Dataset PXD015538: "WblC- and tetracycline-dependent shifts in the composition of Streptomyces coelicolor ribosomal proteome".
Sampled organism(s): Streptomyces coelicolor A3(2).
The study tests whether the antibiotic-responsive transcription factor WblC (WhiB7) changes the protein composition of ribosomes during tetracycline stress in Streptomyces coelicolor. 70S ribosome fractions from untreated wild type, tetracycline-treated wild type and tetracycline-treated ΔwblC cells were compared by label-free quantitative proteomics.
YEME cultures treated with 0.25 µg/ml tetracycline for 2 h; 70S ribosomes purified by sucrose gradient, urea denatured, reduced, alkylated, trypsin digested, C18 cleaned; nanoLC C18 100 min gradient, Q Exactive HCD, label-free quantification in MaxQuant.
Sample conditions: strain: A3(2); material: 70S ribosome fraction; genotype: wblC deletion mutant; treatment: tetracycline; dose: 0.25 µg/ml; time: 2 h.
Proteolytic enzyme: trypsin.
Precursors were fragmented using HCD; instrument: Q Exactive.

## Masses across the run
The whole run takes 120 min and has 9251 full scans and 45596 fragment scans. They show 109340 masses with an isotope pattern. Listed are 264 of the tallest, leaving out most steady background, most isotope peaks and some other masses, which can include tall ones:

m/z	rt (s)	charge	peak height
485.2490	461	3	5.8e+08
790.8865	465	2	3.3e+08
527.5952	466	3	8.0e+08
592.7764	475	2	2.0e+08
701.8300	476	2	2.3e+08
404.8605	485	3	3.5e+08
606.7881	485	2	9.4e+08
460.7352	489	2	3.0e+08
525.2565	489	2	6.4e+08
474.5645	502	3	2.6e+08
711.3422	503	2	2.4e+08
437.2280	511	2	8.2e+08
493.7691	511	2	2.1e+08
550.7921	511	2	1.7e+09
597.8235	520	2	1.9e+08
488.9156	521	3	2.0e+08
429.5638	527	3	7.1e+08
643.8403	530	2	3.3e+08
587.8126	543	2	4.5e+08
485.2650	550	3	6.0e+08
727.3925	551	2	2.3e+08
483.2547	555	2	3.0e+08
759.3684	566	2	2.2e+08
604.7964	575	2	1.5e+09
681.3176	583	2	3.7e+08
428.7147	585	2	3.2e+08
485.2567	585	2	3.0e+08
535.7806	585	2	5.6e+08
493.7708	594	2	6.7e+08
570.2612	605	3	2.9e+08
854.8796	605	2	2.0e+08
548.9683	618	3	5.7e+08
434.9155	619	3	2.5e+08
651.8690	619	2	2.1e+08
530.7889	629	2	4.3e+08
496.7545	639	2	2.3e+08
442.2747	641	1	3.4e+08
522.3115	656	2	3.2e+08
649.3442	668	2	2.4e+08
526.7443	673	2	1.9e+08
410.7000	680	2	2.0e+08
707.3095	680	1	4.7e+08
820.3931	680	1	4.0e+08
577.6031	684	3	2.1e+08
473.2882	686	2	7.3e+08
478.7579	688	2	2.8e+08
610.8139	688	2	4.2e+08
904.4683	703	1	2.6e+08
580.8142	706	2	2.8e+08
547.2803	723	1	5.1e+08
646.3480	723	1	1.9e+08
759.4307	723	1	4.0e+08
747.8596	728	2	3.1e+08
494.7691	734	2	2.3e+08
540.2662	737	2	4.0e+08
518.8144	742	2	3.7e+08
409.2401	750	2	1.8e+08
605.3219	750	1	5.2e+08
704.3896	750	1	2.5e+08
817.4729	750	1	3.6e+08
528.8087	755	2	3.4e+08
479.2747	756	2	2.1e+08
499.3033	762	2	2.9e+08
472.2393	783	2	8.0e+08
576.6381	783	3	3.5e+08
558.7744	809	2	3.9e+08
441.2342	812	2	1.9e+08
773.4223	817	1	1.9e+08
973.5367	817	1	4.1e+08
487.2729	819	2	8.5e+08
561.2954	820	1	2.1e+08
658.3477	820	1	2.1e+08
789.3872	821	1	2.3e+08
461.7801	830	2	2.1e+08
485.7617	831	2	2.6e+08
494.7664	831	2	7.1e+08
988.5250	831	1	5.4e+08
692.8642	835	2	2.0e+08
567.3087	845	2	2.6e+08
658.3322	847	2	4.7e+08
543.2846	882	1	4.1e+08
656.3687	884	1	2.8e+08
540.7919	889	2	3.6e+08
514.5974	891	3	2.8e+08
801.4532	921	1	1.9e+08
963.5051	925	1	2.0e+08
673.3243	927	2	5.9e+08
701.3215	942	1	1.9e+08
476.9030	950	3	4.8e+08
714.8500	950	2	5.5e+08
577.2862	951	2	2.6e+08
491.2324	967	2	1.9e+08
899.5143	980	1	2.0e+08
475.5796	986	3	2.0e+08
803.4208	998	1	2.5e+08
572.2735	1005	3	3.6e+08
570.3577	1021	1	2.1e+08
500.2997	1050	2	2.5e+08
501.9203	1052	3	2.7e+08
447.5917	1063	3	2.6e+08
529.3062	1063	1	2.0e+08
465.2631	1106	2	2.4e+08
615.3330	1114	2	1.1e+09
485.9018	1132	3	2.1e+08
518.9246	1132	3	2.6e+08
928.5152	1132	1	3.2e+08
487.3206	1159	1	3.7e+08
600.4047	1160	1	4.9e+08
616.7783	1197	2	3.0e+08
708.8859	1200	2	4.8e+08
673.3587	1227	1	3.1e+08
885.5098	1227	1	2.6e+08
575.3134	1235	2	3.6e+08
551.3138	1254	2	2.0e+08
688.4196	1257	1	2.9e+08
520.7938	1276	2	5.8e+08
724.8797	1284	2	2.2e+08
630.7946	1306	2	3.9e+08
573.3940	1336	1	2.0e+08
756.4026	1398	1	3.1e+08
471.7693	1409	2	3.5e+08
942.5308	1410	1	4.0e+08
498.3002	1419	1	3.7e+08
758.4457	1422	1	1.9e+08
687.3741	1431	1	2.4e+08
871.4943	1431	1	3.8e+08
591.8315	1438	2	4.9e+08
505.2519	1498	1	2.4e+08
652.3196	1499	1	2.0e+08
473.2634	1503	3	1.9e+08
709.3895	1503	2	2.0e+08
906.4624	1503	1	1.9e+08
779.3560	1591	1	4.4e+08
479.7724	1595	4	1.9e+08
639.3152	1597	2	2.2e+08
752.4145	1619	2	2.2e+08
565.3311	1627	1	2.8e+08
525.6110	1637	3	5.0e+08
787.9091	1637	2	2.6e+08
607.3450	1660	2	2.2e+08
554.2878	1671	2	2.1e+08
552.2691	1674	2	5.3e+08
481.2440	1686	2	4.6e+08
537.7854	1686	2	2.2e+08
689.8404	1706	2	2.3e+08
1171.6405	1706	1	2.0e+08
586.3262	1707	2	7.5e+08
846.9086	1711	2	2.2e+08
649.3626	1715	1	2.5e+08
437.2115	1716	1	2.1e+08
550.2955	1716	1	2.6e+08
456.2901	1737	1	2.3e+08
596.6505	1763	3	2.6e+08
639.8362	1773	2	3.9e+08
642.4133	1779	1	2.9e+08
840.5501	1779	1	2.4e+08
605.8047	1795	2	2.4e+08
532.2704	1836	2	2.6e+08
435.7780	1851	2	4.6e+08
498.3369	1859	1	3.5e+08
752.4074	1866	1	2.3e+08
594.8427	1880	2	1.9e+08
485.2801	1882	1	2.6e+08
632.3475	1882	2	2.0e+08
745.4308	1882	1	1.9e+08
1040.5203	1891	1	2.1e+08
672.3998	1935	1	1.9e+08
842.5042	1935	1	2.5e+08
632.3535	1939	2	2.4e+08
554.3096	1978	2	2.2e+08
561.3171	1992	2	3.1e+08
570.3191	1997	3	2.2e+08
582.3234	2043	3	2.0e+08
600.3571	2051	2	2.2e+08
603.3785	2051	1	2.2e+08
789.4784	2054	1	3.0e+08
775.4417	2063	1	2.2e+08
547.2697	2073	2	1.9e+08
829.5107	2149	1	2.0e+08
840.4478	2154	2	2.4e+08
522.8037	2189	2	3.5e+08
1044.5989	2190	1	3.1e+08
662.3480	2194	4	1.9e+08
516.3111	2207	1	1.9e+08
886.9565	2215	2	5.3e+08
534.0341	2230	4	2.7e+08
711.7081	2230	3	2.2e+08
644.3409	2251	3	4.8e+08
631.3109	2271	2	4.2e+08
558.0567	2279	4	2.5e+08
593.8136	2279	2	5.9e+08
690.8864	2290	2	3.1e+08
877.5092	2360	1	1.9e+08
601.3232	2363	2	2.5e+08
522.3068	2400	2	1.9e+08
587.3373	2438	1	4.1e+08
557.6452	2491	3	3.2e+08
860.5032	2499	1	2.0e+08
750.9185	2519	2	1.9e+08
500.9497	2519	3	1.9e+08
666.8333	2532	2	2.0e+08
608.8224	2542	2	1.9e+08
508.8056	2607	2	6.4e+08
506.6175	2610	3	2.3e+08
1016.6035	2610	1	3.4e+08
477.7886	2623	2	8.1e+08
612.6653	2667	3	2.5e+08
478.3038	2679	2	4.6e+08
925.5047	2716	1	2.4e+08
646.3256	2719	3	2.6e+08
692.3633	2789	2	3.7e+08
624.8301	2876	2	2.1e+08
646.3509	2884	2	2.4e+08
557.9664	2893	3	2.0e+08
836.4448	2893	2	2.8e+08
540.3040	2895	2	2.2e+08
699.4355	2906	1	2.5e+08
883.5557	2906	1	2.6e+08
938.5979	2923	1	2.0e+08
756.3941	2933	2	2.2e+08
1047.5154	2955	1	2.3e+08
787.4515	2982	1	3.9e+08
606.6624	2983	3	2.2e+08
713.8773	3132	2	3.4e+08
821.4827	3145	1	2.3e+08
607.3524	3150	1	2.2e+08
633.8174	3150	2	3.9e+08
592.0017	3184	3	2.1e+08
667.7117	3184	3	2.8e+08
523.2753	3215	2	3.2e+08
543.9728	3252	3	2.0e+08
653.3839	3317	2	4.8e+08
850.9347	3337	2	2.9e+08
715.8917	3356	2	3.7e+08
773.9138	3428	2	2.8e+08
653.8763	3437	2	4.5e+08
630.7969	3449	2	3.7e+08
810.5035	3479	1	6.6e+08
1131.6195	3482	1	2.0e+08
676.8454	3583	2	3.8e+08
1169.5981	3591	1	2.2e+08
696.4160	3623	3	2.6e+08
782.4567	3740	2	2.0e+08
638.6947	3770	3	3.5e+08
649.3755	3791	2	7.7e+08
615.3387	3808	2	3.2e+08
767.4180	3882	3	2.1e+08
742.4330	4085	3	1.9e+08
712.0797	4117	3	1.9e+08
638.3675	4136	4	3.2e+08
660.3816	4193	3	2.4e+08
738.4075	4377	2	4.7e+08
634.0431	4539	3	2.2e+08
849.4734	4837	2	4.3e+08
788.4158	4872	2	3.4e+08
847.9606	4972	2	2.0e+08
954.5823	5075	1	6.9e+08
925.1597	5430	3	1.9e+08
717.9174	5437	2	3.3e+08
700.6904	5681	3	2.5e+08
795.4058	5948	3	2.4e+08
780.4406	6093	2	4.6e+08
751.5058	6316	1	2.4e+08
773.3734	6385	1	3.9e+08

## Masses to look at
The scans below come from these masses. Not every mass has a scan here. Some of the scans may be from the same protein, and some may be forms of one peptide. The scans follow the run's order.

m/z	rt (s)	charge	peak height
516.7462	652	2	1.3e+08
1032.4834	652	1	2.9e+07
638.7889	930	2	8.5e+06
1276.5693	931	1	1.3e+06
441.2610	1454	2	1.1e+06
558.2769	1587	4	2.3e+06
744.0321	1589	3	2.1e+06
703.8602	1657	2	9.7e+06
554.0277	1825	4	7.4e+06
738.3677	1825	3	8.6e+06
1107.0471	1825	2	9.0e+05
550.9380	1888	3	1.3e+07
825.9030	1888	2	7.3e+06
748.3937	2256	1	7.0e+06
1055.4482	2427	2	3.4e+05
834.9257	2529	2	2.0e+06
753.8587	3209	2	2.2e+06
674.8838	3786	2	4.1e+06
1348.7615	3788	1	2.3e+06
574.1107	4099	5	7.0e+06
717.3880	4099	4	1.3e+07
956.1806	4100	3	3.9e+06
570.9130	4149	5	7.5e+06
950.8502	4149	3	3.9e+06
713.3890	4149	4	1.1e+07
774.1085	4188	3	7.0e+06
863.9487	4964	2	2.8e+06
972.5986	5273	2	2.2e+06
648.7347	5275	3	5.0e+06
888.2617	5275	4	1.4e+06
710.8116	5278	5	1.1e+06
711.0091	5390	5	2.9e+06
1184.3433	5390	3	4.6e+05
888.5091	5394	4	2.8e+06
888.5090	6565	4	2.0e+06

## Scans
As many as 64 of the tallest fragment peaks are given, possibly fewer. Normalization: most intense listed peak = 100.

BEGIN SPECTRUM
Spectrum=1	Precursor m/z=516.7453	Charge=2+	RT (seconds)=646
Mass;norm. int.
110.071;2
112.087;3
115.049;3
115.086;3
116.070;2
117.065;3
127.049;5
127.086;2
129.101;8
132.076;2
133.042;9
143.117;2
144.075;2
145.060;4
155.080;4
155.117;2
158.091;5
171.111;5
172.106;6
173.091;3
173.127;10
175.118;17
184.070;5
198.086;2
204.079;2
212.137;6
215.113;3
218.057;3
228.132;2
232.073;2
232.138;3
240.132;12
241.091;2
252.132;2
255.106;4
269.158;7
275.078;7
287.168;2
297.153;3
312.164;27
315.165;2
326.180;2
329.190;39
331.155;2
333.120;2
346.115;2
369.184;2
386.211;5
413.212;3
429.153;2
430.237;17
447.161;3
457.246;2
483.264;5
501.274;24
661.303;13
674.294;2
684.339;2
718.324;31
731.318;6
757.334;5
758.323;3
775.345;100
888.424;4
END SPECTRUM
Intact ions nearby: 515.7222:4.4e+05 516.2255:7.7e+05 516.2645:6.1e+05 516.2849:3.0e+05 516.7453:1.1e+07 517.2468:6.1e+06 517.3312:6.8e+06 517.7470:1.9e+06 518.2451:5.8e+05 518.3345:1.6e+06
Possible identities: {"GSIGGC(+57.02)ATPGR": 0.99}
Peak assignments:
ion	m/z
Imm-R-NH3	112.087
int(GG)	115.049
a2	117.065
b2-H2O	127.049
int(PG-CO)	127.086
Imm-C(cam)	133.042
int(IG-CO)	143.117
b2	145.060
int(PG)	155.080
y1-NH3	158.091
int(IG)	171.111
int(AT)	173.091
y1	175.118
int(C(+57.02)A-CO)	204.079
y2-NH3	215.113
int(GC(+57.02))	218.057
int(IGG)	228.132
int(C(+57.02)A)	232.073
y2	232.138
b3-H2O	240.132
int(GGC(+57.02))	275.078
a4	287.168
b4-H2O	297.153
y3-NH3	312.164
b4	315.165
y3	329.190
y6++	331.155
int(C(+57.02)AT)	333.120
int(GGC(+57.02)A)	346.115
y4-NH3	413.212
y4	430.237
y5-H2O	483.264
y5	501.274
y6	661.303
y7	718.324
y8-H2O	757.334
y8-NH3	758.323
y8	775.345
y9	888.424

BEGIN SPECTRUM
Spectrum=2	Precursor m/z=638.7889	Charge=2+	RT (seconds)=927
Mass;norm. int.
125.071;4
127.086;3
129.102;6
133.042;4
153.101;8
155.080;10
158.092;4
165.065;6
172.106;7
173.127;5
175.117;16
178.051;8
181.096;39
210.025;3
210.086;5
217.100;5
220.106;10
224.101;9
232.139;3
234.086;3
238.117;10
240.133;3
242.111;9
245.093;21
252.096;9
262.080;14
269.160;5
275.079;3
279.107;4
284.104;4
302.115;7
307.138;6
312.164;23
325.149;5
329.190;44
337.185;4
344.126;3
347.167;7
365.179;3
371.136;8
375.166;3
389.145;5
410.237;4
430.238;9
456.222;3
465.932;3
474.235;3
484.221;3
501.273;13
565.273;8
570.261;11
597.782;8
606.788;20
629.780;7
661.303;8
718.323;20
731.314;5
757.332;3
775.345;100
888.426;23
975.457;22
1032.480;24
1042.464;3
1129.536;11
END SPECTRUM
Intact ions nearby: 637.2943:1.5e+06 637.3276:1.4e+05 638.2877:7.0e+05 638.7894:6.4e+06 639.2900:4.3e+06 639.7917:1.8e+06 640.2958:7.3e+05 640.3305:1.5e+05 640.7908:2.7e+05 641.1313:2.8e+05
Against scan 1, the neutral mass is about 244.09 Da heavier. Shared peaks include that scan's y2, y3, y4, y5, y6, y7, y8 and y9. Shifted by that mass: scan 1's b2 to 389.145 (b4 here).
Possible identities: {"M(+15.99)PGSIGGC(+57.02)ATPGR": 0.99}
Peak assignments:
ion	m/z
int(PG-CO)	127.086
Imm-C(cam)	133.042
int(PG)	155.080
y1-NH3	158.092
y1	175.117
b2-CH4SO	181.096
a2	217.100
int(PGS-H2O)	224.101
y2	232.139
b3-CH4SO	238.117
int(PGS)	242.111
b2	245.093
int(GGC(+57.02))	275.079
b3-H2O	284.104
b3	302.115
y3-NH3	312.164
b4-CH4SO	325.149
y3	329.190
b4-H2O	371.136
b4	389.145
y4	430.238
b5-H2O	484.221
y5	501.273
y12++	565.273
p-CH4SO++	606.788
p-H2O++	629.780
y6	661.303
y7	718.323
y8-H2O	757.332
y8	775.345
y9	888.426
y10	975.457
y11	1032.480
y12	1129.536

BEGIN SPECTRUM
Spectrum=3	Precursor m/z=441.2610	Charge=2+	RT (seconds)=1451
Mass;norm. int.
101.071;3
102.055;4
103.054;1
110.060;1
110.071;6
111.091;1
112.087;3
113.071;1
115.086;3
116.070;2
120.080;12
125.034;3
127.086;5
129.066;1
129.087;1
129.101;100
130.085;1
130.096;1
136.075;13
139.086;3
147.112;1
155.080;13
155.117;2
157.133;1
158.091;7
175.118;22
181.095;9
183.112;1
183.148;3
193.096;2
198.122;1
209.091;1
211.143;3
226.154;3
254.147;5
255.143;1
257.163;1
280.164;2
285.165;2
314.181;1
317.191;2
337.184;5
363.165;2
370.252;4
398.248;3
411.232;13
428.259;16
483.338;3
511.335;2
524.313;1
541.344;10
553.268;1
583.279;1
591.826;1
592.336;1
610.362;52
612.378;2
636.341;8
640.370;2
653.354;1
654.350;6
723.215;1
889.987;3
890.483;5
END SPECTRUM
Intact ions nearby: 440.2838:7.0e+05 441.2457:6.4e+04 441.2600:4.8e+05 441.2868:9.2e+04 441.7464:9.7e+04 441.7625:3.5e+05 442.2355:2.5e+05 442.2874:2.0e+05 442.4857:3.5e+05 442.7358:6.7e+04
Possible identities: {"GPVSLPVGR": 0.75, "another sequence or form": 0.25}
Peak assignments:
ion	m/z
Imm-R-NH3	112.087
a2	127.086
b2	155.080
y1-NH3	158.091
y1	175.118
a3	226.154
b3	254.147
y3-NH3	314.181
y4-NH3	411.232
y4	428.259
y5-NH3	524.313
y5	541.344
y6-H2O	610.362

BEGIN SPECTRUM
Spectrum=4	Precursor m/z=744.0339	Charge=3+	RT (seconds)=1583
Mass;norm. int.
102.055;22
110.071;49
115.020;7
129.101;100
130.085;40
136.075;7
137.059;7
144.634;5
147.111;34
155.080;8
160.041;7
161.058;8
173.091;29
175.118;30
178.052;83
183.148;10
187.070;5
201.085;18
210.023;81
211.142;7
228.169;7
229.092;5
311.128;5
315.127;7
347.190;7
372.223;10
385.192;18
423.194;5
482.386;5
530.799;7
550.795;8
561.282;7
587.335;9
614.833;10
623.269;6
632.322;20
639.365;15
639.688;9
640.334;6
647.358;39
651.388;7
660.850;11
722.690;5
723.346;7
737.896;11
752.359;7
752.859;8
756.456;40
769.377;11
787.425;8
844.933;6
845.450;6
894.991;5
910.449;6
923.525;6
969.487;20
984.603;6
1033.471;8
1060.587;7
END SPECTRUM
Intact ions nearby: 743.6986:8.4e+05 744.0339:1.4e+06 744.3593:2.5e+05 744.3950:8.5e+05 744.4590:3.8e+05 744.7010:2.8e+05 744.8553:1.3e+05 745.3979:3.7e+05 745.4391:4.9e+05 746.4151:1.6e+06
Possible identities: {"M(+15.99)GNERVTTQNLTVHAVDAEK via the M+1 peak": 0.90}
Peak assignments:
ion	m/z
Imm-E	102.055
Imm-H	110.071
y1-H2O	129.101
y1-NH3	130.085
y1	147.111
y3	347.190
y7++	385.192
int(HAVD)	423.194
y5	561.282
y6	632.322
y7-NH3	752.359
y7	769.377
y9	969.487
b9	1033.471

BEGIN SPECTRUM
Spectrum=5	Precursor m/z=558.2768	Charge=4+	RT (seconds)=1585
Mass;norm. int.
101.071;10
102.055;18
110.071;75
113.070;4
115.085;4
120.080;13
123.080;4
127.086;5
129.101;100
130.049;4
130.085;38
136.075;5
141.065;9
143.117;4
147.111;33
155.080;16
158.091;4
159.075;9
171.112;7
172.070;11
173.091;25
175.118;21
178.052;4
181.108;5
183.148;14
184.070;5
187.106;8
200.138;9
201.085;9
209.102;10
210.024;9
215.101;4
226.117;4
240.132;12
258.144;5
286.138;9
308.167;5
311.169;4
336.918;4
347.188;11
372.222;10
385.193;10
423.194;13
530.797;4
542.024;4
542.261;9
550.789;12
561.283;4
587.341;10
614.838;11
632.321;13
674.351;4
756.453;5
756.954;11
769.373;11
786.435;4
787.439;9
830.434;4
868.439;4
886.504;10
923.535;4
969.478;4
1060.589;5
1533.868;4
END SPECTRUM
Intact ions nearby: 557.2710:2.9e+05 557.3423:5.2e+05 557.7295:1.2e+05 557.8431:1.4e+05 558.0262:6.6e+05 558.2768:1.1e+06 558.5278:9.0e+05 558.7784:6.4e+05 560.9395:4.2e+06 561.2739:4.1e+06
Possible identities: {"M(+15.99)GNERVTTQNLTVHAVDAEK via the M+1 peak": 0.90}
Peak assignments:
ion	m/z
Imm-Q	101.071
Imm-E	102.055
Imm-H	110.071
y1-H2O	129.101
y1-NH3	130.085
b2-CH4SO	141.065
y1	147.111
y2-H2O	258.144
int(AVD)	286.138
int(VHA)	308.167
y3	347.188
y7++	385.193
int(HAVD)	423.194
p-CH4SO++++	542.024
y5	561.283
y6	632.321
y7	769.373
y8	868.439
y9	969.478

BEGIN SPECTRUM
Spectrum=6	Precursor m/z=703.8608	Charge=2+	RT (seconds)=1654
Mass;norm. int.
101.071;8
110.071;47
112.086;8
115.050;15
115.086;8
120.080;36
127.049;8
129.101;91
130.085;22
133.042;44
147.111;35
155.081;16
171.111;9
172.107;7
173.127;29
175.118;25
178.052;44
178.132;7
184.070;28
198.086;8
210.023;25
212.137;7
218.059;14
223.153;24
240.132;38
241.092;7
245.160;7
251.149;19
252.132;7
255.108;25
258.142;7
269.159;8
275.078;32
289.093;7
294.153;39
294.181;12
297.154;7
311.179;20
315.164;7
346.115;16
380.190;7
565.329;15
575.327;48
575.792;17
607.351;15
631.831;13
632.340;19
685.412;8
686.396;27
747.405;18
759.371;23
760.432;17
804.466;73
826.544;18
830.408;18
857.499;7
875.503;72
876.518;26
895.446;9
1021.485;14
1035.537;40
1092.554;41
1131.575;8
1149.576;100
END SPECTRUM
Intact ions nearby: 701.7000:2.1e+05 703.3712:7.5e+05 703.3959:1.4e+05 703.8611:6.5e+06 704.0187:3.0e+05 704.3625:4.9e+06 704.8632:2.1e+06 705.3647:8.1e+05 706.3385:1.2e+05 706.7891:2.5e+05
Against scan 1, this peptide measures about 374.23 Da heavier. The peaks in common include that scan's b4. Shifted by that mass: scan 1's y4 to 804.466 (y7 here), y5 to 875.503 (y8 here), y6 to 1035.537 (y9 here), y7 to 1092.554 (y10 here), y8 to 1149.576 (y11 here).
Possible identities: {"GSIGGC(+57.02)ATPGRVFK": 0.99}
Peak assignments:
ion	m/z
Imm-R-NH3	112.086
Imm-F	120.080
b2-H2O	127.049
y1-H2O	129.101
y1-NH3	130.085
Imm-C(cam)	133.042
y1	147.111
b3-H2O	240.132
b3	258.142
int(GGC(+57.02))	275.078
int(GC(+57.02)A)	289.093
y2	294.181
b4-H2O	297.154
int(PGR)	311.179
b4	315.164
int(GGC(+57.02)A)	346.115
y12++	631.831
y6-NH3	686.396
y7	804.466
y8-H2O	857.499
y8	875.503
y9	1035.537
y10	1092.554
y11-H2O	1131.575
y11	1149.576

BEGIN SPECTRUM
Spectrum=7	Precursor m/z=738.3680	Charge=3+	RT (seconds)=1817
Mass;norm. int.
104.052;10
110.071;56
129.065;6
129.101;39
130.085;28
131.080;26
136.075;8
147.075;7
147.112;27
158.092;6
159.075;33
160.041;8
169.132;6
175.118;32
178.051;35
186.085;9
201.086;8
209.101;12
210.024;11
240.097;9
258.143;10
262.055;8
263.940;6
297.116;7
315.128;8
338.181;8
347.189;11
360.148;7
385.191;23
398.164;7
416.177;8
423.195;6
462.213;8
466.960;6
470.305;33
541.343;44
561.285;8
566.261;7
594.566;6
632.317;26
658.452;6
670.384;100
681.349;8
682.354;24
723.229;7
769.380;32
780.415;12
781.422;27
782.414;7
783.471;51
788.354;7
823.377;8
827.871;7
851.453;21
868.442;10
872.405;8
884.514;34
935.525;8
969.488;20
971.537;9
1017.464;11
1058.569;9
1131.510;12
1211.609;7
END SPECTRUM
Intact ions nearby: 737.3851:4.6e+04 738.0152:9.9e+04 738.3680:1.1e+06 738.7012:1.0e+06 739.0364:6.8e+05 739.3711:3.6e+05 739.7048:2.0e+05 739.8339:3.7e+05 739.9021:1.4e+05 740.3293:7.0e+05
Possible identities: {"MGNERVTTQNLTVHAVDAEK": 0.99}
Peak assignments:
ion	m/z
Imm-M	104.052
Imm-H	110.071
y1-H2O	129.101
y1-NH3	130.085
y1	147.112
y2-H2O	258.143
int(TVH)	338.181
y3	347.189
y7++	385.191
int(HAVD)	423.195
y4	462.213
y5	561.285
b10++	566.261
y6	632.317
y7	769.380
b7	788.354
y8	868.442
y9	969.488
b9	1017.464
b10	1131.510

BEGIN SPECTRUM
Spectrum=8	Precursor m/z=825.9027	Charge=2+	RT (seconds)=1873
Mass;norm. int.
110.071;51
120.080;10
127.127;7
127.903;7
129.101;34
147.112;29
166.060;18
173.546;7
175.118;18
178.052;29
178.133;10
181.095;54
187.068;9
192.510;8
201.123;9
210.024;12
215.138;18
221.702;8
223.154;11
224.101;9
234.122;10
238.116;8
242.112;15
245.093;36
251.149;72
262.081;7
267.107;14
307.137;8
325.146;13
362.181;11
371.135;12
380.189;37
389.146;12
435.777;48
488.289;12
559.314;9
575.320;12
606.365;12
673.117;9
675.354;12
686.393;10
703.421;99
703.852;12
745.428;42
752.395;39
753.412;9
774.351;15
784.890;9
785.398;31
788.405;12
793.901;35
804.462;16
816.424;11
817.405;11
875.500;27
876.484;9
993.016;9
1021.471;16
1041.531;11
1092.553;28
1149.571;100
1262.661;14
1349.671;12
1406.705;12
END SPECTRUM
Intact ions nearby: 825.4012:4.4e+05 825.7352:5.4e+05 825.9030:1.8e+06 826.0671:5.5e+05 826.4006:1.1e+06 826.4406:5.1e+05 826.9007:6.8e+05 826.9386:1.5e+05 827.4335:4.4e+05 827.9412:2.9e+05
Relative to scan 2, this peptide measures about 374.23 Da heavier. Recurring here: that scan's b2 and b4. Moved by the same mass: scan 2's y2 to 606.365 (y5 here), y3 to 703.421 (y6 here), y4 to 804.462 (y7 here), y5 to 875.500 (y8 here), y7 to 1092.553 (y10 here).
Possible identities: {"M(+15.99)PGSIGGC(+57.02)ATPGRVFK": 0.99}
Peak assignments:
ion	m/z
Imm-F	120.080
y1-H2O	129.101
y1	147.112
b2-CH4SO	181.095
int(PGS-H2O)	224.101
b3-CH4SO	238.116
int(PGS)	242.112
b2	245.093
b4-CH4SO	325.146
b4-H2O	371.135
b4	389.146
y5	606.365
y13++	675.354
y6-NH3	686.393
y6	703.421
y14++	703.852
y15++	752.395
p-CH4SO++	793.901
y7	804.462
p-NH3++	817.405
y8	875.500
y10	1092.553
y11	1149.571
y12	1262.661
y13	1349.671
y14	1406.705

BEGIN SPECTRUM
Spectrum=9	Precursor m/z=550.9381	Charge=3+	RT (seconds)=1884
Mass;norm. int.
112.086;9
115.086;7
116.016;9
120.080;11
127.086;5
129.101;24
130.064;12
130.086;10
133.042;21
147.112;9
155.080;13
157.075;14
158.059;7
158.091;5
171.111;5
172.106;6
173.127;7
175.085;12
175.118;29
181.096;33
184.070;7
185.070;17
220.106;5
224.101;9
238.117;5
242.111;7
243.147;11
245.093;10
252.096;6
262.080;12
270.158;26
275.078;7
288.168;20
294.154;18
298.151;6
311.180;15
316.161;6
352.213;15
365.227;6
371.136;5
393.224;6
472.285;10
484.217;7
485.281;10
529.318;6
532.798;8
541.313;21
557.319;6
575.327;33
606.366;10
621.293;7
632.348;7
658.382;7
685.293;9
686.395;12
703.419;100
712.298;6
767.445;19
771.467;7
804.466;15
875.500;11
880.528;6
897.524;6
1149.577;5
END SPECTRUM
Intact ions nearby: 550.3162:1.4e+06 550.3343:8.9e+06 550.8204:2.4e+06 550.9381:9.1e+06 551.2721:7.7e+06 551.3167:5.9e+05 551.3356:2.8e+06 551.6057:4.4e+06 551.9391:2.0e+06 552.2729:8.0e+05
Same neutral mass as scan 8, in a different charge state and at about the same time. Recurring here: scan 8's b2, y1, y5, y6, y7, y8 and y11.
Possible identities: {"M(+15.99)PGSIGGC(+57.02)ATPGRVFK": 0.90}
Peak assignments:
ion	m/z
Imm-R-NH3	112.086
Imm-F	120.080
y1-H2O	129.101
y1-NH3	130.086
Imm-C(cam)	133.042
y1	147.112
b2-CH4SO	181.096
int(PGS-H2O)	224.101
b3-CH4SO	238.117
int(PGS)	242.111
b2	245.093
int(GGC(+57.02))	275.078
int(PGR)	311.180
y6++	352.213
b4-H2O	371.136
b5-H2O	484.217
int(PGRVF)	557.319
y5	606.366
y6-NH3	686.395
y6	703.419
b8-CH4SO	712.298
y7	804.466
y8	875.500
y11	1149.577

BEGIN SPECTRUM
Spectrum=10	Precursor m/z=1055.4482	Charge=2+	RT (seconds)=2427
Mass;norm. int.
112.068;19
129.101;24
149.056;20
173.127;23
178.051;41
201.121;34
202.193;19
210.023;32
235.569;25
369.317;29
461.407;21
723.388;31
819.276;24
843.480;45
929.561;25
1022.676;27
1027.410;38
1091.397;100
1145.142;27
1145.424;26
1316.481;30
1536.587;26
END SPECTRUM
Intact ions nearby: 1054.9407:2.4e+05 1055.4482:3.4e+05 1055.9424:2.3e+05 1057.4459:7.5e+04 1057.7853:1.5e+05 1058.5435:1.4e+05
Possible identities: no peptide assigned

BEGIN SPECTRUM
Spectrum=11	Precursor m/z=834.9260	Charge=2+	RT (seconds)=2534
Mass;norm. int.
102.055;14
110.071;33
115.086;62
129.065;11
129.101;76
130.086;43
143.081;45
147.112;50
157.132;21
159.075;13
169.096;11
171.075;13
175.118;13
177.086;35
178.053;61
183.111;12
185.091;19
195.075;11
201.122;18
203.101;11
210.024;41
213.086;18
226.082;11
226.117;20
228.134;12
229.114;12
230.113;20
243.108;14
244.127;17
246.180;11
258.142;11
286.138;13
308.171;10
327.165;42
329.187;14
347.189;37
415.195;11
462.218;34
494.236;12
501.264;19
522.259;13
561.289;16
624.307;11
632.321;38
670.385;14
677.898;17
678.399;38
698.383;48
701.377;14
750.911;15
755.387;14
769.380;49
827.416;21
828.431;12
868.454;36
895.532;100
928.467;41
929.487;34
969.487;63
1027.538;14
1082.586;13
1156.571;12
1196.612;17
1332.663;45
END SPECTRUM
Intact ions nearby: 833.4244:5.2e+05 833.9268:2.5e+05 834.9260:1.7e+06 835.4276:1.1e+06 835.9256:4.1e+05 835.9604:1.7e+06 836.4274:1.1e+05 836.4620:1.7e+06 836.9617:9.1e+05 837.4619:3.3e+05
Compared with scan 7, the neutral mass is about 544.24 Da lighter. The peaks in common include that scan's y1, y3, y4, y5, y6, y7, y8 and y9.
Possible identities: {"(+43.01)-VTTQNLTVHAVDAEK": 0.90}
Peak assignments:
ion	m/z
Imm-E	102.055
Imm-H	110.071
a1	115.086
y1-H2O	129.101
y1-NH3	130.086
b1	143.081
y1	147.112
b2-H2O	226.117
b2	244.127
y2-H2O	258.142
int(AVD)	286.138
int(VHA)	308.171
b3-H2O	327.165
y3-H2O	329.187
y3	347.189
y4	462.218
y5	561.289
y6	632.321
y14-NH3++	755.387
y7	769.380
y8	868.454
y9	969.487
y10	1082.586
y11	1196.612

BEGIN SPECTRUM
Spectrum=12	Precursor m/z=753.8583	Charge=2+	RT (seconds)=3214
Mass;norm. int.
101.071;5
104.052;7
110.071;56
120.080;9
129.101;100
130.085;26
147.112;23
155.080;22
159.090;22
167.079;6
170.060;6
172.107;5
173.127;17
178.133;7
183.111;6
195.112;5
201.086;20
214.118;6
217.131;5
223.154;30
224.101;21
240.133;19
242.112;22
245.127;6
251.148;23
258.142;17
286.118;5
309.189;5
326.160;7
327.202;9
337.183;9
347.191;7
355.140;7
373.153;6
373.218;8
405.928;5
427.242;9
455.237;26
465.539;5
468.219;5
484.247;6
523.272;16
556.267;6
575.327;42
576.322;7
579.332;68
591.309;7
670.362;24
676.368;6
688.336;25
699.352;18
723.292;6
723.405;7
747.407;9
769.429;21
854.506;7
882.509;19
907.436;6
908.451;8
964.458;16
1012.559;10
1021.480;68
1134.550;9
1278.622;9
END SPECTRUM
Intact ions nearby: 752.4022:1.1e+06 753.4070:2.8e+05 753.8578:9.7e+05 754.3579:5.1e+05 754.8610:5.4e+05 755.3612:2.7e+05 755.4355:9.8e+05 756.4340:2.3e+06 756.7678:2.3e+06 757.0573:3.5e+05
Possible identities: {"MPGSIGGC(+57.02)ATPGRVF": 0.99}
Peak assignments:
ion	m/z
Imm-M	104.052
Imm-F	120.080
int(PGS-H2O)	224.101
int(GSI-H2O)	240.133
int(PGS)	242.112
int(GSI)	258.142
b3	286.118
b4-H2O	355.140
b4	373.153
b5-H2O	468.219
y5	575.327
y6	676.368
y14++	688.336
y7	747.407
y8	907.436
y9	964.458
y10	1021.480
y11	1134.550
y13	1278.622

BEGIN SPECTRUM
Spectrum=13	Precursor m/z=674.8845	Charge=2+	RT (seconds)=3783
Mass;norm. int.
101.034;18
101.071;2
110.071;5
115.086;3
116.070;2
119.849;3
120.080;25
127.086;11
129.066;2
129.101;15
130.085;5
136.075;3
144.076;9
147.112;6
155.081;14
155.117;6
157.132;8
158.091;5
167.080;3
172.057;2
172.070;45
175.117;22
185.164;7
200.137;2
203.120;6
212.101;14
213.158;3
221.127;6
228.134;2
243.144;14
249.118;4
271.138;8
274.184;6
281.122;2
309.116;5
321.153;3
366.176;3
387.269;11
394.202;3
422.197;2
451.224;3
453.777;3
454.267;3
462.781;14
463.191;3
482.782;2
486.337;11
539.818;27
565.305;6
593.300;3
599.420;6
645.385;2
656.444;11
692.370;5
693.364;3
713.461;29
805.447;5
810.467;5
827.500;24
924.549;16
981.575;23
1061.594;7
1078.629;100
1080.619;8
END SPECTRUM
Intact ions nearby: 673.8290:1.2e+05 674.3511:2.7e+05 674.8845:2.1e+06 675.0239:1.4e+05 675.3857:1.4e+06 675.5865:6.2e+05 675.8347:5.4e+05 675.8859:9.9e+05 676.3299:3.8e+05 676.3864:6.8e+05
Possible identities: {"(+43.01)-GAVPGPNGGLVLVR": 0.85, "another sequence or form": 0.15}
Peak assignments:
ion	m/z
b1	101.034
int(PG-CO)	127.086
a2	144.076
int(PG)	155.081
y1-NH3	158.091
b2	172.070
y1	175.117
int(LV-CO)	185.164
int(PN)	212.101
int(LV)	213.158
int(GGL)	228.134
a3	243.144
b3	271.138
y2	274.184
int(PGPN)	366.176
y3	387.269
y9-NH3++	454.267
y9++	462.781
y10-NH3++	482.782
y4	486.337
y11++	539.818
y5	599.420
y6	656.444
y7	713.461
y8	827.500
y9	924.549
y10	981.575
y11-NH3	1061.594
y11	1078.629

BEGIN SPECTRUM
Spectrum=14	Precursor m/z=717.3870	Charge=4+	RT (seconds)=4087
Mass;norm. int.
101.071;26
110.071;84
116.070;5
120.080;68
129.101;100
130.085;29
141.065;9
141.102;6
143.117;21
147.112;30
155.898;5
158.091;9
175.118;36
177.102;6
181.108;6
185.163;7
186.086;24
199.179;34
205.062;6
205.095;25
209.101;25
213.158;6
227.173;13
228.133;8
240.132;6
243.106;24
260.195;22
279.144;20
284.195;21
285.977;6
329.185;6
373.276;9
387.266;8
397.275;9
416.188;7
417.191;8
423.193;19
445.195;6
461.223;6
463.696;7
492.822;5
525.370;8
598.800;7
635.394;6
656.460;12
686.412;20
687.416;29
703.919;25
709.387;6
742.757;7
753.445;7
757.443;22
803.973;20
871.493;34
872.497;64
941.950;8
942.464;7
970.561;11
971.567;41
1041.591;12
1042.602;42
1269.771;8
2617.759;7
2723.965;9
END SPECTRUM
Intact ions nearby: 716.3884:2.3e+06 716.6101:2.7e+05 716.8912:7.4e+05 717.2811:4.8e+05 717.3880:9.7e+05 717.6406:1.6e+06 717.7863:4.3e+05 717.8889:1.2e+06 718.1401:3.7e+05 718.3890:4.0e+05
Possible identities: {"M(+15.99)GNERVTTQNLTVHAVDAEKGLLLIK": 0.90}
Peak assignments:
ion	m/z
Imm-Q	101.071
Imm-H	110.071
y1-H2O	129.101
y1-NH3	130.085
b2-CH4SO	141.065
y1	147.112
b2	205.062
y2	260.195
int(GLL)	284.195
y3	373.276
int(GLLL)	397.275
int(HAVD)	423.193
y9++	492.822
y12++	635.394
y6	656.460
y13++	703.919
y14++	753.445
y15++	803.973
b17++	941.950
y12	1269.771
Likely co-fragmented peptide: FGGQAVNAGEILVR, 2+, precursor 715.89. Ions: y1 175.118, b2 205.095, y3 387.266, y6 686.412, y8 871.493, y9 970.561, y10 1041.591

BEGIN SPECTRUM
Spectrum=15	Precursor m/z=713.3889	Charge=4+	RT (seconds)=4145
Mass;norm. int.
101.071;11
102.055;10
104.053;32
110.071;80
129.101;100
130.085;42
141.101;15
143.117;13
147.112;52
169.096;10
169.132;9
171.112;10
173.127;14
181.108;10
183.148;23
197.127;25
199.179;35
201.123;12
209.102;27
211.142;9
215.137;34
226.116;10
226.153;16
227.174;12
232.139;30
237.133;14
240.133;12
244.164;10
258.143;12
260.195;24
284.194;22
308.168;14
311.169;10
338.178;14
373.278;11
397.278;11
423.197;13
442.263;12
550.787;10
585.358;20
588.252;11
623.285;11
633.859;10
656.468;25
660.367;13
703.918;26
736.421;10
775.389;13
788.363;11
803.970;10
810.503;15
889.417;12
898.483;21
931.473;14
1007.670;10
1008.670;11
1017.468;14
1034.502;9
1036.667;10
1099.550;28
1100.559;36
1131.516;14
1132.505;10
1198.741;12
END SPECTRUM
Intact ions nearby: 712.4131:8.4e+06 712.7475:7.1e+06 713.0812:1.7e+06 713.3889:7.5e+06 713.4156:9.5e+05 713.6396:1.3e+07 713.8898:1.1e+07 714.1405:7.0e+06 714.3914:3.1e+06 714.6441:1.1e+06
Relative to scan 14, this peptide measures about 15.99 Da lighter. Shared peaks include scan 14's y1, y2, y3, y6, y13++ and y15++.
Possible identities: {"MGNERVTTQNLTVHAVDAEKGLLLIK": 0.90}
Peak assignments:
ion	m/z
Imm-Q	101.071
Imm-E	102.055
Imm-M	104.053
Imm-H	110.071
y1-H2O	129.101
y1-NH3	130.085
y1	147.112
y2	260.195
int(GLL)	284.194
int(VHA)	308.168
int(TVH)	338.178
y3	373.278
int(GLLL)	397.278
int(HAVD)	423.197
b5	588.252
y6	656.468
y13++	703.918
b7	788.363
y15++	803.970
b8	889.417
b9	1017.468
b10	1131.516
y11	1198.741

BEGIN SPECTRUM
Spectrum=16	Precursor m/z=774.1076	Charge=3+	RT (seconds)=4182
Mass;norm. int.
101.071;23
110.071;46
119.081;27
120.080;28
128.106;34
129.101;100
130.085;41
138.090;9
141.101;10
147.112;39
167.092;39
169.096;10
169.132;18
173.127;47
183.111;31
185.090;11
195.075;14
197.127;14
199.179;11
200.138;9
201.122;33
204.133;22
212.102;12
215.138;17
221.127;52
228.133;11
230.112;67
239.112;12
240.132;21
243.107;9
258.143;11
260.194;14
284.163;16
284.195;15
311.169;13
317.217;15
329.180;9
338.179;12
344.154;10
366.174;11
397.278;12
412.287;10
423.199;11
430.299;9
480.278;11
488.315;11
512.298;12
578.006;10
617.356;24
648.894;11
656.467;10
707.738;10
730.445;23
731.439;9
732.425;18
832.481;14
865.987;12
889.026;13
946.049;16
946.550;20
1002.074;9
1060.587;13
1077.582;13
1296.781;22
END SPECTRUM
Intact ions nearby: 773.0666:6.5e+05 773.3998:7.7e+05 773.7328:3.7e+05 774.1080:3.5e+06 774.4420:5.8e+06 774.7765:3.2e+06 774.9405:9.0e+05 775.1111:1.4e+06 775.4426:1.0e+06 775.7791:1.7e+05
Possible identities: {"VTTQNLTVH(+57.02)AVDAEKGLLLIK": 0.15, "VTTQNLTVHAVDAEK(+57.02)GLLLIK": 0.10, "another sequence or form": 0.75}
Localization is not certain.
Peak assignments under the best match:
ion	m/z
Imm-Q	101.071
Imm-H	110.071
y1-H2O	129.101
y1-NH3	130.085
y1	147.112
a2	173.127
b2-H2O	183.111
b2	201.122
y2	260.194
b3-H2O	284.163
int(GLL)	284.195
int(NLT-H2O)	311.169
int(NLT)	329.180
int(TQN)	344.154
int(GLLL)	397.278
int(KGLL)	412.287
y6	656.467
y13++	732.425
y15++	832.481
y16++	889.026
y17++	946.049
y17++ isotope	946.550
y19++	1060.587

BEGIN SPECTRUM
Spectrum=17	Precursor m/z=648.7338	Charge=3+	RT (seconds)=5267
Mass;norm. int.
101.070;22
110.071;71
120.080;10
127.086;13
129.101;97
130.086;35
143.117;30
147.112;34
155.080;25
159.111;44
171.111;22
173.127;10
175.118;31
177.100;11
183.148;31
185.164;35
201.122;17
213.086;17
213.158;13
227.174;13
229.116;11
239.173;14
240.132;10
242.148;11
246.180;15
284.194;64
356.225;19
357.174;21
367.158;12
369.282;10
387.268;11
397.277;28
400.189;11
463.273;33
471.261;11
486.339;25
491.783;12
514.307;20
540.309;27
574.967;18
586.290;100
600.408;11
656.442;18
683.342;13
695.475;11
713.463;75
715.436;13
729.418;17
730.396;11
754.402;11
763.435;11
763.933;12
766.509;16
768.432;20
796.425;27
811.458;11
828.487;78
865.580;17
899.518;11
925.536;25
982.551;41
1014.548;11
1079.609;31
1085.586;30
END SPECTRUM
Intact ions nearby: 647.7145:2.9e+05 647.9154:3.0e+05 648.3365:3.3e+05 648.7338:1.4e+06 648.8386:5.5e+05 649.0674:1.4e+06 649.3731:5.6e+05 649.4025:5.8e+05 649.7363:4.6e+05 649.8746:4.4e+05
Relative to scan 13, the neutral mass is about 595.43 Da heavier. The peaks in common include that scan's y1, y3, y4, y6 and y7.
Possible identities: {"GLLLIKGAVPGPN(+0.98)GGLVLVR": 0.99}
Peak assignments:
ion	m/z
a2	143.117
b2	171.111
y1	175.118
b3	284.194
int(KGAV)	356.225
int(PGPN(+0.98))	367.158
a4	369.282
y3	387.268
b4	397.277
y9++	463.273
y4	486.339
y10++	491.783
y11++	540.309
y6	656.442
b7	695.475
y7	713.463
b8	766.509
y8-NH3	811.458
y8	828.487
b9	865.580
y9	925.536
y10	982.551
y11	1079.609

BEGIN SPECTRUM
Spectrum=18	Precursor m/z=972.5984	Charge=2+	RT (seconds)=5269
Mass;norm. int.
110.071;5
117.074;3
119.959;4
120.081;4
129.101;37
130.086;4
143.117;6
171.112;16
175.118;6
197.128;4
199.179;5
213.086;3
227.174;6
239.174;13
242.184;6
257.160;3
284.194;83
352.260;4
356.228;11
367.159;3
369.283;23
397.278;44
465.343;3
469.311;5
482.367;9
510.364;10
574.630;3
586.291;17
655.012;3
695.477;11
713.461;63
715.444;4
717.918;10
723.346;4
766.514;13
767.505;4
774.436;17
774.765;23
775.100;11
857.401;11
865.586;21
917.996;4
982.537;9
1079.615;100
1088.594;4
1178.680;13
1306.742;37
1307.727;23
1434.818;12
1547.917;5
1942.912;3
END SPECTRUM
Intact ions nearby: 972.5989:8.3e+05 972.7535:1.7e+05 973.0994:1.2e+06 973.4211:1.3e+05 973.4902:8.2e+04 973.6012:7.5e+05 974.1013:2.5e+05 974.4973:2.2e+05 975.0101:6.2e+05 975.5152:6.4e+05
The same neutral mass as scan 17, in a different charge state and at about the same time. Shared peaks include scan 17's b3, b4, b7, b8, b9, y1, y7 and y11.
Possible identities: {"GLLLIKGAVPGPN(+0.98)GGLVLVR": 0.98}
Peak assignments:
ion	m/z
a2	143.117
b2	171.112
y1	175.118
int(VP)	197.128
int(LL-CO)	199.179
int(PN(+0.98))	213.086
int(LL)	227.174
int(IK)	242.184
y2-NH3	257.160
b3	284.194
int(KGAV)	356.228
int(PGPN(+0.98))	367.159
a4	369.283
b4	397.278
y4-NH3	469.311
a5	482.367
b5	510.364
b7	695.477
y7	713.461
y15++	717.918
b8	766.514
b9	865.586
y11	1079.615
y12	1178.680
y14	1306.742
y15	1434.818
y16	1547.917

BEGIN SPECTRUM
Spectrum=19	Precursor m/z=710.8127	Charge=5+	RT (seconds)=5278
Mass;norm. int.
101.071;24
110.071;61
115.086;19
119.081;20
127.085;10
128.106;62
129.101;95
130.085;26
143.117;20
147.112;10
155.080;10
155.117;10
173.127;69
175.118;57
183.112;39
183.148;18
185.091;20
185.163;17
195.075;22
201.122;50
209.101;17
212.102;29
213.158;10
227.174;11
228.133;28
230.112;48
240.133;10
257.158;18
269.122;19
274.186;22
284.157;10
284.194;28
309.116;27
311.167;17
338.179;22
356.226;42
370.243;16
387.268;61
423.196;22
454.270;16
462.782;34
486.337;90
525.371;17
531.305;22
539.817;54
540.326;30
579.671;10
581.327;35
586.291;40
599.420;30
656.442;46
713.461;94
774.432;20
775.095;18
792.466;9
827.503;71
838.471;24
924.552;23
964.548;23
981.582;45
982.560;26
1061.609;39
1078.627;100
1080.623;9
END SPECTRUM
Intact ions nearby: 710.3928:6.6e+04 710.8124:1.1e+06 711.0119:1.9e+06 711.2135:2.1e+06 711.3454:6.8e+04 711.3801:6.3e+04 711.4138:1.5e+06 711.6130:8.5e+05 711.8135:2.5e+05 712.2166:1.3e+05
Compared with scan 17, this peptide measures about 1605.85 Da heavier. Recurring here: scan 17's y1, y3, y4, y6 and y7.
Possible identities: {"VTTQNLTVHAVDAEKGLLLIKGAVPGPNGGLVLVR": 0.90}
Peak assignments:
ion	m/z
Imm-Q	101.071
Imm-H	110.071
int(PG-CO)	127.085
int(PG)	155.080
a2	173.127
y1	175.118
b2-H2O	183.112
int(LV-CO)	185.163
b2	201.122
int(HA)	209.101
int(PN)	212.102
int(LV)	213.158
int(LL)	227.174
int(NL)	228.133
int(TQ)	230.112
y2-NH3	257.158
int(GPN)	269.122
y2	274.186
b3-H2O	284.157
int(GLL)	284.194
int(TVH)	338.179
int(KGAV)	356.226
y3-NH3	370.243
y3	387.268
int(HAVD)	423.196
y9-NH3++	454.270
y9++	462.782
y4	486.337
y11-NH3++	531.305
y11++	539.817
y5	599.420
y6	656.442
y7	713.461
y8	827.503
y9	924.552
y10-NH3	964.548
y10	981.582
y11-NH3	1061.609
y11	1078.627

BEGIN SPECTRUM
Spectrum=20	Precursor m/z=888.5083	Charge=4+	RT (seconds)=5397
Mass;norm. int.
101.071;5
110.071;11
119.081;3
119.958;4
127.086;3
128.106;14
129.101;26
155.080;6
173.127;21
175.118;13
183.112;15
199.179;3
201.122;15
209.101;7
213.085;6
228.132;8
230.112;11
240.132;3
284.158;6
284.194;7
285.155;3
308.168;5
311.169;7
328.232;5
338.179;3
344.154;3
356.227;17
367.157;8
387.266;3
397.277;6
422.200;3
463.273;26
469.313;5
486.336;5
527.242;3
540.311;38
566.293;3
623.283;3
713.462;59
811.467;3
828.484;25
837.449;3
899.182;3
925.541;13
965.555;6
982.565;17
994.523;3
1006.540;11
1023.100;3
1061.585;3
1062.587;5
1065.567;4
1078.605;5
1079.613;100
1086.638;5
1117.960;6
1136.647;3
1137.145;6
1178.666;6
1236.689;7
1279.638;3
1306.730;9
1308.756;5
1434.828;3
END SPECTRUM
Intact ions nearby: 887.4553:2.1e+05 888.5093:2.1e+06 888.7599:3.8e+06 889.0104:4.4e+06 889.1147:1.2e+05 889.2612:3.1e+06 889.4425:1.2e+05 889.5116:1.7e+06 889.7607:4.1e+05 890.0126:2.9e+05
Compared with scan 19, this peptide measures about 0.98 Da heavier. The peaks in common include that scan's b2, y1, y3, y4 and y7. Moved by the same mass, divided by the ion's charge: that scan's y8 to 828.484, y9 to 925.541, y9++ to 463.273, y10 to 982.565, y11 to 1079.613.
Possible identities: {"VTTQNLTVHAVDAEKGLLLIKGAVPGPN(+0.98)GGLVLVR": 0.90}
Peak assignments:
ion	m/z
Imm-Q	101.071
Imm-H	110.071
int(PG-CO)	127.086
int(PG)	155.080
a2	173.127
y1	175.118
b2-H2O	183.112
b2	201.122
int(HA)	209.101
int(PN(+0.98))	213.085
int(NL)	228.132
int(TQ)	230.112
b3-H2O	284.158
int(GLL)	284.194
int(VHA)	308.168
int(TVH)	338.179
int(TQN)	344.154
int(KGAV)	356.227
int(PGPN(+0.98))	367.157
y3	387.266
int(GLLL)	397.277
y9++	463.273
y4-NH3	469.313
y4	486.336
b5-NH3	527.242
y11++	540.311
y7	713.462
y8-NH3	811.467
y8	828.484
y9	925.541
y29+++	965.555
y10	982.565
b9	994.523
y11-NH3	1062.587
b10	1065.567
y11	1079.613
y12	1178.666
b24++	1236.689
b12	1279.638
y14	1306.730
y15	1434.828

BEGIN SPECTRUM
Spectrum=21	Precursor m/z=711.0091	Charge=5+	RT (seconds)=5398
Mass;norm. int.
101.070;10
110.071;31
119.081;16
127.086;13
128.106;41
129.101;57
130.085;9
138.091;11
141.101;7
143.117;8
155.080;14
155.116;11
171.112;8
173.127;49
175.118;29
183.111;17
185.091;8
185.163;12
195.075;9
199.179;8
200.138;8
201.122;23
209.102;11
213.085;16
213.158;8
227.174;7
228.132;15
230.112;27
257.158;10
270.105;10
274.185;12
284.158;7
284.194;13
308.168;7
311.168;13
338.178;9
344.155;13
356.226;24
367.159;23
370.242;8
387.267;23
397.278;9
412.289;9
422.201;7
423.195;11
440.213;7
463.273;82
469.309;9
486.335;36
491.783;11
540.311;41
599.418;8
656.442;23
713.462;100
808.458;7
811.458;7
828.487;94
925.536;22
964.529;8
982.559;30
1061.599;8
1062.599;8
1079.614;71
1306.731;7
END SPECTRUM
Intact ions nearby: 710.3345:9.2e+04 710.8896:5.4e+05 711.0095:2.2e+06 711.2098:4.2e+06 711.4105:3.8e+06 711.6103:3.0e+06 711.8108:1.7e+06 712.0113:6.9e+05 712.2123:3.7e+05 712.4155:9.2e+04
The same neutral mass as scan 20, at another charge and at about the same time. The peaks in common include scan 20's y7, y8, y9, y9++, y10, y11, y11++ and y14.
Possible identities: {"VTTQNLTVHAVDAEKGLLLIKGAVPGPN(+0.98)GGLVLVR": 0.90}
Peak assignments:
ion	m/z
Imm-Q	101.070
Imm-H	110.071
int(PG-CO)	127.086
int(AV-CO)	143.117
int(PG)	155.080
int(AV)	171.112
a2	173.127
y1	175.118
b2-H2O	183.111
int(PN(+0.98)-CO)	185.091
int(LV-CO)	185.163
int(LL-CO)	199.179
int(NL-CO)	200.138
b2	201.122
int(HA)	209.102
int(PN(+0.98))	213.085
int(LV)	213.158
int(LL)	227.174
int(NL)	228.132
int(TQ)	230.112
y2-NH3	257.158
int(GPN(+0.98))	270.105
y2	274.185
b3-H2O	284.158
int(GLL)	284.194
int(VHA)	308.168
int(TVH)	338.178
int(TQN)	344.155
int(KGAV)	356.226
int(PGPN(+0.98))	367.159
y3-NH3	370.242
y3	387.267
int(GLLL)	397.278
int(KGLL)	412.289
int(HAVD)	423.195
int(PN(+0.98)GGL)	440.213
y9++	463.273
y4-NH3	469.309
y4	486.335
y10++	491.783
y11++	540.311
y5	599.418
y6	656.442
y7	713.462
y8-NH3	811.458
y8	828.487
y9	925.536
y10	982.559
y11	1079.614
y14	1306.731

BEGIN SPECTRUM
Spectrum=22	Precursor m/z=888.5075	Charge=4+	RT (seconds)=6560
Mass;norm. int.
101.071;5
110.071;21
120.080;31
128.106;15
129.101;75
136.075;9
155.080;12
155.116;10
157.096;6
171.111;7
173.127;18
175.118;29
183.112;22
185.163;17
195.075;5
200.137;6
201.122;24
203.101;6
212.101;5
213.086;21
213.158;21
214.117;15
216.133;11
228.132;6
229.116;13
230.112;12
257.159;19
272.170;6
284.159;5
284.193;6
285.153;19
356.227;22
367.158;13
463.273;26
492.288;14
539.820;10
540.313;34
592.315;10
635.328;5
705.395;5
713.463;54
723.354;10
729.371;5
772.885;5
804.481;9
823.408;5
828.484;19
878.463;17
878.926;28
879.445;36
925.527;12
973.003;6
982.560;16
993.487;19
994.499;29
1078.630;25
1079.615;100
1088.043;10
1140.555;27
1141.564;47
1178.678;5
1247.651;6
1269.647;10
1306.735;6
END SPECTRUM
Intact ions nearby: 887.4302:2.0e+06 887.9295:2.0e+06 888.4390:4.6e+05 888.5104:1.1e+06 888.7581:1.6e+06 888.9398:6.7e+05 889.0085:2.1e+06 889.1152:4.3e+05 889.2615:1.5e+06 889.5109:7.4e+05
The same precursor as scan 20, but 19 min later. The peaks in common include scan 20's y7, y8, y9++, y10, y11, y11++, y12 and y14.
Possible identities: {"VTTQNLTVHAVDAEKGLLLIKGAVPGPN(+0.98)GGLVLVR": 0.90}
Peak assignments:
ion	m/z
Imm-Q	101.071
Imm-H	110.071
a2	173.127
y1	175.118
b2-H2O	183.112
b2	201.122
int(GAV)	228.132
y2-NH3	257.159
b3-H2O	284.159
int(GLL)	284.193
int(KGAV)	356.227
int(PGPN(+0.98))	367.158
y9++	463.273
y11++	540.313
y7	713.463
y8	828.484
y10	982.560
y11	1079.615
y12	1178.678
y14	1306.735

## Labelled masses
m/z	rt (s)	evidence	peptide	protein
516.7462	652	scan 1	GSIGGC(+57.02)ATPGR	rplC
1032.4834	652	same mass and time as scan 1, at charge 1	GSIGGC(+57.02)ATPGR	rplC
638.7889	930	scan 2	M(+15.99)PGSIGGC(+57.02)ATPGR	rplC
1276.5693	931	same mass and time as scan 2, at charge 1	M(+15.99)PGSIGGC(+57.02)ATPGR	rplC
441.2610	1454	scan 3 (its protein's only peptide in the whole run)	GPVSLPVGR (uncertain)	Secreted protein (Q9RK44), if the peptide is right (rests on one peptide)
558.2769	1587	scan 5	M(+15.99)GNERVTTQNLTVHAVDAEK via the M+1 peak	rplC
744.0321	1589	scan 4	M(+15.99)GNERVTTQNLTVHAVDAEK via the M+1 peak	rplC
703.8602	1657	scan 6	GSIGGC(+57.02)ATPGRVFK	rplC
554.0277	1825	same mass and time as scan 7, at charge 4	MGNERVTTQNLTVHAVDAEK	rplC
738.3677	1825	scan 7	MGNERVTTQNLTVHAVDAEK	rplC
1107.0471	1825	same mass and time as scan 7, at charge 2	MGNERVTTQNLTVHAVDAEK	rplC
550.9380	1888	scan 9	M(+15.99)PGSIGGC(+57.02)ATPGRVFK	rplC
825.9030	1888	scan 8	M(+15.99)PGSIGGC(+57.02)ATPGRVFK	rplC
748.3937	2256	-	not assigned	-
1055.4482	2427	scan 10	not assigned	-
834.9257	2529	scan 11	(+43.01)-VTTQNLTVHAVDAEK	rplC
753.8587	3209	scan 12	MPGSIGGC(+57.02)ATPGRVF	rplC
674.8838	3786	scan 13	(+43.01)-GAVPGPNGGLVLVR	rplC
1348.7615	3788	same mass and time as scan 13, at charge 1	(+43.01)-GAVPGPNGGLVLVR	rplC
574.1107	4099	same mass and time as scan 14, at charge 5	M(+15.99)GNERVTTQNLTVHAVDAEKGLLLIK	rplC
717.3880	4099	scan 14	M(+15.99)GNERVTTQNLTVHAVDAEKGLLLIK	rplC
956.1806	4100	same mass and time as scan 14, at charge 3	M(+15.99)GNERVTTQNLTVHAVDAEKGLLLIK	rplC
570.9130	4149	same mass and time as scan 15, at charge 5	MGNERVTTQNLTVHAVDAEKGLLLIK	rplC
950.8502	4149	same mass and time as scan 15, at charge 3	MGNERVTTQNLTVHAVDAEKGLLLIK	rplC
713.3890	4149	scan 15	MGNERVTTQNLTVHAVDAEKGLLLIK	rplC
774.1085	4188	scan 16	VTTQNLTVH(+57.02)AVDAEKGLLLIK (only a guess)	rplC, if the peptide is right
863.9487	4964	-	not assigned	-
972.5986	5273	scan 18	GLLLIKGAVPGPN(+0.98)GGLVLVR	rplC
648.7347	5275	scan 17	GLLLIKGAVPGPN(+0.98)GGLVLVR	rplC
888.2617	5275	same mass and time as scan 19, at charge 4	VTTQNLTVHAVDAEKGLLLIKGAVPGPNGGLVLVR	rplC
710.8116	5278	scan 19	VTTQNLTVHAVDAEKGLLLIKGAVPGPNGGLVLVR	rplC
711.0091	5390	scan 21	VTTQNLTVHAVDAEKGLLLIKGAVPGPN(+0.98)GGLVLVR	rplC
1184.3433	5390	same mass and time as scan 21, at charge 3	VTTQNLTVHAVDAEKGLLLIKGAVPGPN(+0.98)GGLVLVR	rplC
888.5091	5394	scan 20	VTTQNLTVHAVDAEKGLLLIKGAVPGPN(+0.98)GGLVLVR	rplC
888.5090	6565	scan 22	VTTQNLTVHAVDAEKGLLLIKGAVPGPN(+0.98)GGLVLVR	rplC

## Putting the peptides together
- Scans 1, 2, 4, 5, 6, 7, 8, 9, 11, 12, 13, 14, 15, 17, 18, 19, 20, 21 and 22: 11 peptides of Large ribosomal subunit protein uL3 (rplC, Q9L0E0). These scans cover residues 146-161 and 169-208 of its 214 residues. Scan 16 may belong here too.